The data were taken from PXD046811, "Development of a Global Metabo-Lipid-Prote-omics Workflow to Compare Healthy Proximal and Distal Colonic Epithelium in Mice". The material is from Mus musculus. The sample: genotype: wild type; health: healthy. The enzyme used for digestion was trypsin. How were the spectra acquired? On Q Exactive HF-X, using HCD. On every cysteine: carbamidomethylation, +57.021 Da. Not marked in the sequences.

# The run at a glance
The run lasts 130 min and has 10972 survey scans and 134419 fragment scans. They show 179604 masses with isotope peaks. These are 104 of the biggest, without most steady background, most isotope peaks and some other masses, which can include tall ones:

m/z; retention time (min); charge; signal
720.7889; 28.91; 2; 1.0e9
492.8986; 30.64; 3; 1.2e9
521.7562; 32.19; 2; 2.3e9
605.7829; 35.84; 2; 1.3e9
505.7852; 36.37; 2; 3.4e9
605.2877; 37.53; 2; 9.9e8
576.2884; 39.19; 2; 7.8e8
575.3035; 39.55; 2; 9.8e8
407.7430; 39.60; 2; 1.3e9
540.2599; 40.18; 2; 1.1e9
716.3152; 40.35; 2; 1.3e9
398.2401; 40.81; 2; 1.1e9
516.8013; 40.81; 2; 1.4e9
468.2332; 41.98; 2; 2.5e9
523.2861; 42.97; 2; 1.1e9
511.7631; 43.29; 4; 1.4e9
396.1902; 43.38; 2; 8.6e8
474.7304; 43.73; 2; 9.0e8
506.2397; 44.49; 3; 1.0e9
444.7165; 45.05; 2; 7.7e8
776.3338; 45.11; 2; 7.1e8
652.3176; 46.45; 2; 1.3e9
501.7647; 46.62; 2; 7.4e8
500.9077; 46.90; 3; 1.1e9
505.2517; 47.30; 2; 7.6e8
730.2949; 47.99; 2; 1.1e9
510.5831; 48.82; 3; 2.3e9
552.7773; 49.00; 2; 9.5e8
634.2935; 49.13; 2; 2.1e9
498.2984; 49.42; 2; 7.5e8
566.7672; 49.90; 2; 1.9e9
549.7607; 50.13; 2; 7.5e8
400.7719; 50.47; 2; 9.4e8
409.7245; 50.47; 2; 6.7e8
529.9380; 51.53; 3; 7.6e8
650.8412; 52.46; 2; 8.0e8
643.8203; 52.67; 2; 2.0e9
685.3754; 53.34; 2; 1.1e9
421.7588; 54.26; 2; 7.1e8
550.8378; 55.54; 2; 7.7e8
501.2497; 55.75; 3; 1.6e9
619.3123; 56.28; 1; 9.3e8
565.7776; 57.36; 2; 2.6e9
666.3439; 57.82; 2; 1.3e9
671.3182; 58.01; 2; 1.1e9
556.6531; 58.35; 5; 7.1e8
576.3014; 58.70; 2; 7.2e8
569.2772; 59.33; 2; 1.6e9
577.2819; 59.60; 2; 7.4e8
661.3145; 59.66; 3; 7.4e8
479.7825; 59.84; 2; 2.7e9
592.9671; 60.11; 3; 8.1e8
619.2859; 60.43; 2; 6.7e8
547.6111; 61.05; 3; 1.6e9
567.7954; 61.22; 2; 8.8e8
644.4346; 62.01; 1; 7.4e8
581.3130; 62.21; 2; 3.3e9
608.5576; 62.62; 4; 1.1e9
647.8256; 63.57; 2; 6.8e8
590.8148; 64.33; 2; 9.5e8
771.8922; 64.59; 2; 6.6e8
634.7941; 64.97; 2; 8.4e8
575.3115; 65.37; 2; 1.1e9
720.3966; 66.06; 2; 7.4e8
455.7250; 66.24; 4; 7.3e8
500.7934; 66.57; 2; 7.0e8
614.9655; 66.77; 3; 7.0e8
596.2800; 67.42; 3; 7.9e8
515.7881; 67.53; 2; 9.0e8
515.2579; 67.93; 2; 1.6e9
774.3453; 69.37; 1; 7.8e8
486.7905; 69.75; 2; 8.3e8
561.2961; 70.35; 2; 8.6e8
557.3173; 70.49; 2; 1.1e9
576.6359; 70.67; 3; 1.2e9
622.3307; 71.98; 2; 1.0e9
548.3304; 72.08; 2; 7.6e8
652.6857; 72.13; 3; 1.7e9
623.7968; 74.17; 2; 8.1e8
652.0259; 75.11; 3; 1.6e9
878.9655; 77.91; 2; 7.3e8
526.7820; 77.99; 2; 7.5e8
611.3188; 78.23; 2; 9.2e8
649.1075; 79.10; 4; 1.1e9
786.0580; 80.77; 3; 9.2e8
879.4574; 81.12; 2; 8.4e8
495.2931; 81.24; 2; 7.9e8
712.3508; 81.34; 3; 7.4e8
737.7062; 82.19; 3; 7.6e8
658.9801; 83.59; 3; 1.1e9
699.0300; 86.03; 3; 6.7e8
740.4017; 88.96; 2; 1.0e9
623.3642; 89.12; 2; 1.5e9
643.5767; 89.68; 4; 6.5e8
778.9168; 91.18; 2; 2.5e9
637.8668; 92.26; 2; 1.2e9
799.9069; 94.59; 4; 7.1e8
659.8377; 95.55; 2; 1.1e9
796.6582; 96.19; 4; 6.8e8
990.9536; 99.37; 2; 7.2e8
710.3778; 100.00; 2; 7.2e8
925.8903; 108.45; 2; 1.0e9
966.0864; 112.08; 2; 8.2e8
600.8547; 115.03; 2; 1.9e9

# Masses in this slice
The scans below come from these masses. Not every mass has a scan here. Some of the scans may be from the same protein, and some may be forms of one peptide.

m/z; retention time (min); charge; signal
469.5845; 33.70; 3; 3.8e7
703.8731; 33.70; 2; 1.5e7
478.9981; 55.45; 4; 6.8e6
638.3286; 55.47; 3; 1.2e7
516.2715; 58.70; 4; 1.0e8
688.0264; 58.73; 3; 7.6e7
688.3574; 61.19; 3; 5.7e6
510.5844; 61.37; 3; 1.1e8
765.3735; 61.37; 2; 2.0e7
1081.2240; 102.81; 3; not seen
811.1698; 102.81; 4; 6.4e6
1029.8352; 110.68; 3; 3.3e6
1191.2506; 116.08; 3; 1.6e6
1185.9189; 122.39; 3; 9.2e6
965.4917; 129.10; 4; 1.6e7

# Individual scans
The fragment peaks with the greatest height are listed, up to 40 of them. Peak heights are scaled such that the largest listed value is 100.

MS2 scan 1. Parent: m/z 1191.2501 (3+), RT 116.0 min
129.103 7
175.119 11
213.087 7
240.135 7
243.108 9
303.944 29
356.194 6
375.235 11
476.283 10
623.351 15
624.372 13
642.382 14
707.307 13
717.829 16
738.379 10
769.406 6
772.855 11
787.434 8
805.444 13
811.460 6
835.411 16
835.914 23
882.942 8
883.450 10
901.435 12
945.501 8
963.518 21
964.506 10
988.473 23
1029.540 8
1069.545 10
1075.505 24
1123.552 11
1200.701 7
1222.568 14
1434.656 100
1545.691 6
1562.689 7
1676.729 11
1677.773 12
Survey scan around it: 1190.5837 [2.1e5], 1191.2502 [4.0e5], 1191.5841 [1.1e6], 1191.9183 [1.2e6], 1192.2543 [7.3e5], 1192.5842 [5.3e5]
Matches:
- EKGTLLYGTPTM[Oxidation]FVDILNQPDFSSYDFTSIR	0.99
Assigned peaks: y1 175.119 | y3 375.235 | y4 476.283 | y5 623.351 | y6 738.379 | y7 901.435 | y8 988.473 | y9 1075.505 | y10 1222.568 | y12 1434.656 | y12++ 717.829 | b6 642.382 | b7 805.444 | b9 963.518 | b15++ 835.411 | b19++ 1069.545 | y13-NH3 1545.691 | y13-H2O++ 772.855 | y19-H2O++ 1123.552 | b2-H2O 240.135 | b6-H2O 624.372 | b7-H2O 787.434 | b9-H2O 945.501 | b16-H2O++ 882.942 | int. PD 213.087 | int. NQ 243.108 | int. LNQ 356.194 | int. PTM[Oxidation]FVD 707.307 | b15++ 13C 835.914 | b16-H2O++ 13C 883.450

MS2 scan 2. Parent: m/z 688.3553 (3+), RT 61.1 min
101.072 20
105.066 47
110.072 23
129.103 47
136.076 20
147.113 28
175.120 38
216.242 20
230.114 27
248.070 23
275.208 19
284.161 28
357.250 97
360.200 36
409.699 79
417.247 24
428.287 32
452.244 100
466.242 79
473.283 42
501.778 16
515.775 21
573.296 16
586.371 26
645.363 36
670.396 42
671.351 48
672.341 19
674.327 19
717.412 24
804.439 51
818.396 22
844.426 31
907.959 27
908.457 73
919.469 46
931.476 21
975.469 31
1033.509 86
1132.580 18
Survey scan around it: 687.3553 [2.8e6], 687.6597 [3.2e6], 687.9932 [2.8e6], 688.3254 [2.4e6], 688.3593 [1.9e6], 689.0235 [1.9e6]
Matches:
- GATLSHHNIVNN[Deamidated]SMLIGQR	0.95
Assigned peaks: y1 175.120 | y3 360.200 | y4 473.283 | y5 586.371 | y6 717.412 | y7 804.439 | y8 919.469 | y9 1033.509 | y10 1132.580 | b3 230.114 | b8 818.396 | b8++ 409.699 | b9 931.476 | b9++ 466.242 | b10++ 515.775 | y12-H2O++ 671.351 | a2 101.072 | H immonium 110.072

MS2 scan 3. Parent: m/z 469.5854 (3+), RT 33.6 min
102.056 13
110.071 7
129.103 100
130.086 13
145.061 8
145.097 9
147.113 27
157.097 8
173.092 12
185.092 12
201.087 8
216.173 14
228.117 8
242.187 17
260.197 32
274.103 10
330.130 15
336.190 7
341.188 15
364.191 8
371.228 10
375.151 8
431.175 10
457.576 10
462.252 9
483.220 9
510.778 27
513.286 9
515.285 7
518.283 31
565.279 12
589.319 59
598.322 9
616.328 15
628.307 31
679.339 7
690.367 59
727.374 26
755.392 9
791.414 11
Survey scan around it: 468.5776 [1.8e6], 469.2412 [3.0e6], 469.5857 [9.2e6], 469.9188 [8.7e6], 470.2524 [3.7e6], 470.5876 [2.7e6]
Matches:
- LKSGETTTAEEIK	0.99
Assigned peaks: y1 147.113 | y2 260.197 | y4 518.283 | y5 589.319 | y6 690.367 | y7 791.414 | b2 242.187 | b5 515.285 | b6 616.328 | y1-H2O 129.103 | y1-NH3 130.086 | y3-H2O 371.228 | b6-H2O 598.322 | b11-H2O++ 565.279 | int. SG 145.061 | int. TA-CO 145.097 | int. TA 173.092 | int. AE 201.087 | int. SGE 274.103 | int. AEE 330.130 | int. SGET 375.151 | int. TAEE 431.175 | E immonium 102.056

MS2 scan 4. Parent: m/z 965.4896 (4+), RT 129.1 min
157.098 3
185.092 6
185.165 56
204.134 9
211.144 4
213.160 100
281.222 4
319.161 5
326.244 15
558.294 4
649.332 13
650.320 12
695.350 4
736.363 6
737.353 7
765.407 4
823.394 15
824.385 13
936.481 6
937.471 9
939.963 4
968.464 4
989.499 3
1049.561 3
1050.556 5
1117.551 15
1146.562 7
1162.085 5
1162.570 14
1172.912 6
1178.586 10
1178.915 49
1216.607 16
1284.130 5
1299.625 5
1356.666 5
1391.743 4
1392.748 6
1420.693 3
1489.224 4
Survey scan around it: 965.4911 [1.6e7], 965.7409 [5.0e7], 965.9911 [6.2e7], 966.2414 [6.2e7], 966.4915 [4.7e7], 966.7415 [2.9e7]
Matches:
- LVLPSPLYHCLGSVGGTMVSMMHGATLLLSSPSFNGK	0.90
Assigned peaks: y2 204.134 | y6 649.332 | y7 736.363 | y8 823.394 | y9 936.481 | y10 1049.561 | y14 1391.743 | y34+++ 1178.586 | b2 213.160 | b3 326.244 | b27+++ 937.471 | a2 185.165 | int. VG 157.098 | int. PS 185.092 | int. LP 211.144 | int. PSPLY 558.294 | int. PSPLYH 695.350 | y14 13C 1392.748

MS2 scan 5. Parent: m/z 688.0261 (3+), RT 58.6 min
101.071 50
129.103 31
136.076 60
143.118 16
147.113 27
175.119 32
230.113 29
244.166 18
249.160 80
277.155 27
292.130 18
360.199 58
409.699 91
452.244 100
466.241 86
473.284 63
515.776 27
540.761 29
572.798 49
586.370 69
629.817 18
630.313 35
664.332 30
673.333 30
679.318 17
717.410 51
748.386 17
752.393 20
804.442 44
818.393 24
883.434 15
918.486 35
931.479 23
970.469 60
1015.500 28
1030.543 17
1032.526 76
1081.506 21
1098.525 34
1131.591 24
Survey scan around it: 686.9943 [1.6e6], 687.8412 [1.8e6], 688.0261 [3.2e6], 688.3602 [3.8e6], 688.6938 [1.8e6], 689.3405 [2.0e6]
Relative to scan 2, this peptide measures about 0.99 Da lighter. The peaks in common include that scan's b9++, b10++, y1, y3, y4, y5, y6 and y7. Moved by the same mass: scan 2's y8 to 918.486, y9 to 1032.526, y10 to 1131.591.
Matches:
- GATLSHHNIVNNSMLIGQR	0.99
Assigned peaks: y1 175.119 | y3 360.199 | y4 473.284 | y5 586.370 | y6 717.410 | y7 804.442 | y8 918.486 | y9 1032.526 | y10 1131.591 | b3 230.113 | b8 818.393 | b8++ 409.699 | b9 931.479 | b9++ 466.241 | b10 1030.543 | b10++ 515.776 | b11++ 572.798 | b12++ 629.817 | b13++ 673.333 | y9-NH3 1015.500 | b13-H2O++ 664.332 | a2 101.071

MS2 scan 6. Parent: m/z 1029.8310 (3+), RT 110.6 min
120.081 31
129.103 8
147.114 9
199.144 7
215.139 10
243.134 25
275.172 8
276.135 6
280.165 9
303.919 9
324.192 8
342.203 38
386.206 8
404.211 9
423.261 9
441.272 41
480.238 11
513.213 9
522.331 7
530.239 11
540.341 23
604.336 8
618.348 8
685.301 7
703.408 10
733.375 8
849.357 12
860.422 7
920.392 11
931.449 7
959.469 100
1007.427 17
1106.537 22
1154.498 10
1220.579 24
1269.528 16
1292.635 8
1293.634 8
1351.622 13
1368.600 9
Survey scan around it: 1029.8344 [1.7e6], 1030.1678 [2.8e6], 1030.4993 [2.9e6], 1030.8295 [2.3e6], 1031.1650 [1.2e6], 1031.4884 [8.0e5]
Matches:
- ELVVVYGTTENSPVTFMNFPEDTLEQK	0.99
Assigned peaks: y1 147.114 | y2 275.172 | y3 404.211 | y5 618.348 | y6 733.375 | y8 959.469 | y8++ 480.238 | y9 1106.537 | y10 1220.579 | y11 1351.622 | b2 243.134 | b3 342.203 | b4 441.272 | b5 540.341 | b6 703.408 | b12 1292.635 | y1-H2O 129.103 | y3-H2O 386.206 | b3-H2O 324.192 | b4-H2O 423.261 | b5-H2O 522.331 | a2 215.139 | int. VV 199.144 | int. PEDTLE 685.301 | F immonium 120.081 | b12 13C 1293.634

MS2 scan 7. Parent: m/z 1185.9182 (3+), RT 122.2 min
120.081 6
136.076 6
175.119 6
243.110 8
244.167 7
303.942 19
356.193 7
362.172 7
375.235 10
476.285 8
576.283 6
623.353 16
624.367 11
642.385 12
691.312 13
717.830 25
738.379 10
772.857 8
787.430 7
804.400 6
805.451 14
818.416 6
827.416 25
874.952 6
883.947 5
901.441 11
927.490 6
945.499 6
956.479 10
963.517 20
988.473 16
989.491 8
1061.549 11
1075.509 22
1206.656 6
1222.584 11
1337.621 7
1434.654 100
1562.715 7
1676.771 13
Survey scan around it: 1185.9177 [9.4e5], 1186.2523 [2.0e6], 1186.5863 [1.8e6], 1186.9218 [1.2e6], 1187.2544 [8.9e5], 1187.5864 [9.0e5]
Relative to scan 1, the neutral mass is about 16.00 Da lighter. The peaks in common include scan 1's y5, y6, y7, y8, y9, y10, y12 and y12++. Shifted by that mass, divided by the ion's charge: scan 1's b15++ to 827.416, b19++ to 1061.549.
Matches:
- EKGTLLYGTPTMFVDILNQPDFSSYDFTSIR	0.99
Assigned peaks: y1 175.119 | y3 375.235 | y4 476.285 | y5 623.353 | y6 738.379 | y7 901.441 | y8 988.473 | y9 1075.509 | y10 1222.584 | y12 1434.654 | y12++ 717.830 | y13 1562.715 | y14 1676.771 | b6 642.385 | b7 805.451 | b9 963.517 | b15++ 827.416 | b16++ 883.947 | b19++ 1061.549 | y13-H2O++ 772.857 | b6-H2O 624.367 | b7-H2O 787.430 | b9-H2O 945.499 | b15-H2O++ 818.416 | b16-H2O++ 874.952 | int. NQ 243.110 | int. LNQ 356.193 | int. FVD 362.172 | int. PTMFV 576.283 | int. PTMFVD 691.312 | F immonium 120.081 | Y immonium 136.076

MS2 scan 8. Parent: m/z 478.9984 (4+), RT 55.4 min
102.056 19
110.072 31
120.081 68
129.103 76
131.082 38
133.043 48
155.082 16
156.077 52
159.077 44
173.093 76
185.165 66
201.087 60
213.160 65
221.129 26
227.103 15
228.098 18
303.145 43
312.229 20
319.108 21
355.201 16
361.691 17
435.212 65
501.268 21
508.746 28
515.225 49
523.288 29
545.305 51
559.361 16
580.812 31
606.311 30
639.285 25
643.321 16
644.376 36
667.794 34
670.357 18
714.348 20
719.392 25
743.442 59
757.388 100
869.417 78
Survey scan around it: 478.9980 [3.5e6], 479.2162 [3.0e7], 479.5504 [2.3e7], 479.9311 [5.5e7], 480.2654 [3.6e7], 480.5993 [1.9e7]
Matches:
- LKSGETTTAEEIKAFCK	0.50
Assigned peaks: y1-H2O 129.103 | E immonium 102.056 | F immonium 120.081 | C(cam) immonium 133.043
Apparently also in the isolation window: TGCTFPEKPDFH, 3+, precursor 479.22. Ions: y1 156.077 | b2 159.077 | y2 303.145 | b3 319.108 | y4 515.225 | y5 643.321 | y7 869.417

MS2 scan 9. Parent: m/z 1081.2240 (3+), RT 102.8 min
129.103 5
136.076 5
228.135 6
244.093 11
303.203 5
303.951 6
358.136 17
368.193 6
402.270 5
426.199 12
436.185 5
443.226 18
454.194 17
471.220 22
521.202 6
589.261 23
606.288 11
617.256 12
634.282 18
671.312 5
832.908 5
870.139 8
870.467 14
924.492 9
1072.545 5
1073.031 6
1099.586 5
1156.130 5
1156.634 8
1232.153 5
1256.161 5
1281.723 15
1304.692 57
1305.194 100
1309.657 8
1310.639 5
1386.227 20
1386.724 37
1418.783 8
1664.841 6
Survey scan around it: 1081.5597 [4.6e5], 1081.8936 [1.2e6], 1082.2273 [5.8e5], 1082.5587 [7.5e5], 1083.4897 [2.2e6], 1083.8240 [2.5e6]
Matches:
- GGENIYPAELEDFFLKHPQVQEAQVVGVK	0.90
Assigned peaks: y3 303.203 | y4 402.270 | y12 1281.723 | y13 1418.783 | y19++ 1099.586 | y20++ 1156.130 | y22++ 1256.161 | y23++ 1304.692 | y24++ 1386.227 | b3 244.093 | b4 358.136 | b5 471.220 | b6 634.282 | y1-H2O 129.103 | b5-NH3 454.194 | b6-NH3 617.256 | a5 443.226 | a6 606.288 | int. NI 228.135 | Y immonium 136.076 | y20++ 13C 1156.634 | y23++ 13C 1305.194 | y24++ 13C 1386.724

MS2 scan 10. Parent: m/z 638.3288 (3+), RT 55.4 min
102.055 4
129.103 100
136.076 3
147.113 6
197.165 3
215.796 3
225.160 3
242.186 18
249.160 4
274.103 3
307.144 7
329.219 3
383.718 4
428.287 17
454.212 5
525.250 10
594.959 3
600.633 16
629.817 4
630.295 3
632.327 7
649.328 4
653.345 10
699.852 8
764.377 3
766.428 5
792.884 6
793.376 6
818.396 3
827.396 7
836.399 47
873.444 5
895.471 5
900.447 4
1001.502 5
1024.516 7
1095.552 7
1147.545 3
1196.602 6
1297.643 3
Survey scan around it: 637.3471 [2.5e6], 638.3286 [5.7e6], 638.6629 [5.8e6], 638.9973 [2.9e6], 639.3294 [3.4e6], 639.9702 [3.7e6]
Relative to scan 3, the neutral mass is about 506.23 Da heavier. The peaks in common include that scan's b2 and y1. Moved by the same mass: scan 3's y2 to 766.428 (y6 here), y4 to 1024.516 (y8 here), y5 to 1095.552 (y9 here), y6 to 1196.602 (y10 here), y7 to 1297.643 (y11 here).
Matches:
- LKSGETTTAEEIKAFCK	0.99
Assigned peaks: y1 147.113 | y2 307.144 | y3 454.212 | y4 525.250 | y5 653.345 | y6 766.428 | y6++ 383.718 | y7 895.471 | y8 1024.516 | y9 1095.552 | y10 1196.602 | y11 1297.643 | y11++ 649.328 | y12++ 699.852 | y13++ 764.377 | y14++ 792.884 | y15++ 836.399 | y16++ 900.447 | y16+++ 600.633 | b2 242.186 | b3 329.219 | b11 1147.545 | y1-H2O 129.103 | y15-H2O++ 827.396 | b2-NH3 225.160 | prec-H2O+++ 632.327 | int. SGE 274.103 | E immonium 102.055

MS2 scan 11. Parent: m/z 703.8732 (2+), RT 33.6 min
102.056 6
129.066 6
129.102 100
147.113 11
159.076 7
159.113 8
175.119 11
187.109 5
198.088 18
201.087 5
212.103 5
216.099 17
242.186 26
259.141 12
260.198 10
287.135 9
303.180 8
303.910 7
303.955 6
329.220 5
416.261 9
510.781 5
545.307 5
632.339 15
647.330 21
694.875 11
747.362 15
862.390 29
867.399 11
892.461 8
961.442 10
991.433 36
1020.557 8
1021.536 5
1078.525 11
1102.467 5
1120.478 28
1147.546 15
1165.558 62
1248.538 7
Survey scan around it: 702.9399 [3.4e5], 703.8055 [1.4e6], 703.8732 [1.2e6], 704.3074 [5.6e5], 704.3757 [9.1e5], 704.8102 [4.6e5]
Same neutral mass as scan 3, in a different charge state and at about the same time. The peaks in common include that scan's b2, y1 and y2.
Matches:
- LKSGETTTAEEIK	0.99
Assigned peaks: y1 147.113 | y2 260.198 | y8 892.461 | y10 1078.525 | y11 1165.558 | y12++ 647.330 | b2 242.186 | b3 329.220 | b11 1147.546 | y1-H2O 129.102 | E immonium 102.056
Apparently also in the isolation window: ASGAEEDDSELQR, 2+, precursor 703.81. Ions: b2 159.076 | y1 175.119 | b3 216.099 | b4 287.135 | y2 303.180 | y3 416.261 | y4 545.307 | y5 632.339 | y6 747.362 | y7 862.390 | y8 991.433 | y9 1120.478 | y11 1248.538

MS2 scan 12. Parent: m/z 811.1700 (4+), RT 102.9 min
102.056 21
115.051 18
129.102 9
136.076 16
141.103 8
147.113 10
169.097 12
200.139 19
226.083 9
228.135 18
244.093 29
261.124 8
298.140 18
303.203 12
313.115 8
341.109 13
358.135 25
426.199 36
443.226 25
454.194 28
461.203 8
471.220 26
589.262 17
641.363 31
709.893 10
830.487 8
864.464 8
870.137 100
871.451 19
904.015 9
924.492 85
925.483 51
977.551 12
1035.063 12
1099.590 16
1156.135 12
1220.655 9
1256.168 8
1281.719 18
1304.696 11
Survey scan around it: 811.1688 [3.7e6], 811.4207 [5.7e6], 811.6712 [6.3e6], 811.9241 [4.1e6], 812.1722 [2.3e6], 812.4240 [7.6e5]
The same neutral mass as scan 9, in a different charge state and at about the same time. The peaks in common include that scan's b4, b5, y3, y12, y19++, y20++, y22++ and y23++.
Matches:
- GGENIYPAELEDFFLKHPQVQEAQVVGVK	0.99
Assigned peaks: y1 147.113 | y3 303.203 | y12 1281.719 | y12++ 641.363 | y13++ 709.893 | y15++ 830.487 | y16++ 904.015 | y17++ 977.551 | y18++ 1035.063 | y19++ 1099.590 | y20++ 1156.135 | y21++ 1220.655 | y22++ 1256.168 | y23++ 1304.696 | y23+++ 870.137 | y24+++ 924.492 | b2 115.051 | b3 244.093 | b4 358.135 | b5 471.220 | y1-H2O 129.102 | b3-H2O 226.083 | b4-NH3 341.109 | b5-NH3 454.194 | a5 443.226 | int. PA-CO 141.103 | int. PA 169.097 | int. NI-CO 200.139 | int. NI 228.135 | int. YP 261.124 | int. PAE 298.140 | int. YPAE 461.203 | E immonium 102.056 | Y immonium 136.076

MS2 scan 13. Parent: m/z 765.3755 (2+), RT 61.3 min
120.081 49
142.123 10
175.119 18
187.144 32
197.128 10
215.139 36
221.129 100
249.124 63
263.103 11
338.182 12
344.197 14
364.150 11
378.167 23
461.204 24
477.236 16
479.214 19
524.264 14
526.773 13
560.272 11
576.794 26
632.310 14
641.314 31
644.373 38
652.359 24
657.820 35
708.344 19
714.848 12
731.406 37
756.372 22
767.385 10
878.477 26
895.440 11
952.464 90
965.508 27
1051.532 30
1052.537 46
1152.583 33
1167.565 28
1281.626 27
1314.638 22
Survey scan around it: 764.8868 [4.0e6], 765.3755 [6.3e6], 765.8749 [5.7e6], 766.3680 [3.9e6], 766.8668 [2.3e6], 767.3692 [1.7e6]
Matches:
- TFETVGQDKWYR	0.99
Assigned peaks: y1 175.119 | y2 338.182 | y3 524.264 | y4 652.359 | y5 767.385 | y6 895.440 | y7 952.464 | y8 1051.532 | y9 1152.583 | y9++ 576.794 | y10 1281.626 | y10++ 641.314 | y11++ 714.848 | b2 249.124 | b3 378.167 | b4 479.214 | y10-H2O++ 632.310 | b4-H2O 461.204 | b5-H2O 560.272 | a2 221.129 | prec-H2O++ 756.372 | F immonium 120.081
Apparently also in the isolation window: LTFDSSFSPNTGKK, 2+, precursor 764.89. Ions: b2 215.139 | b4 477.236 | y6 644.373 | y7 731.406 | y8 878.477 | y9 965.508 | y10 1052.537 | y11 1167.565 | y12 1314.638

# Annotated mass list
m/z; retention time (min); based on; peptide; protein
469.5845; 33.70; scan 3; LKSGETTTAEEIK; Acsf2
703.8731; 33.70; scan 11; LKSGETTTAEEIK; Acsf2
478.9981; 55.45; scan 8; LKSGETTTAEEIKAFCK (only a guess); Acsf2, if the peptide is right
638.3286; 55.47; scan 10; LKSGETTTAEEIKAFCK; Acsf2
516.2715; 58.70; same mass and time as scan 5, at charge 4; GATLSHHNIVNNSMLIGQR; Acsf2
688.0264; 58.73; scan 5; GATLSHHNIVNNSMLIGQR; Acsf2
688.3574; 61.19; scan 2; GATLSHHNIVNN[Deamidated]SMLIGQR; Acsf2
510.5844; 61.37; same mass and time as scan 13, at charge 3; TFETVGQDKWYR; Acsf2
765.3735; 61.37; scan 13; TFETVGQDKWYR; Acsf2
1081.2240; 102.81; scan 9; GGENIYPAELEDFFLKHPQVQEAQVVGVK; Acsf2
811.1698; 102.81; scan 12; GGENIYPAELEDFFLKHPQVQEAQVVGVK; Acsf2
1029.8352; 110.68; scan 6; ELVVVYGTTENSPVTFMNFPEDTLEQK; Acsf2
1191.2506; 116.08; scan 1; EKGTLLYGTPTM[Oxidation]FVDILNQPDFSSYDFTSIR; Acsf2
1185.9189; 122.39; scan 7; EKGTLLYGTPTMFVDILNQPDFSSYDFTSIR; Acsf2
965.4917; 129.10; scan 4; LVLPSPLYHCLGSVGGTMVSMMHGATLLLSSPSFNGK; Acsf2

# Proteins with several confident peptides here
- Scans 1, 2, 3, 4, 5, 6, 7, 9, 10, 11, 12 and 13: 8 peptides of Medium-chain acyl-CoA ligase ACSF2, mitochondrial (Acsf2, Q8VCW8). These scans cover residues 272-290, 303-339, 348-378, 403-429, 479-490, 516-544 and 558-574 of its 615 residues. Scan 8 may belong here too.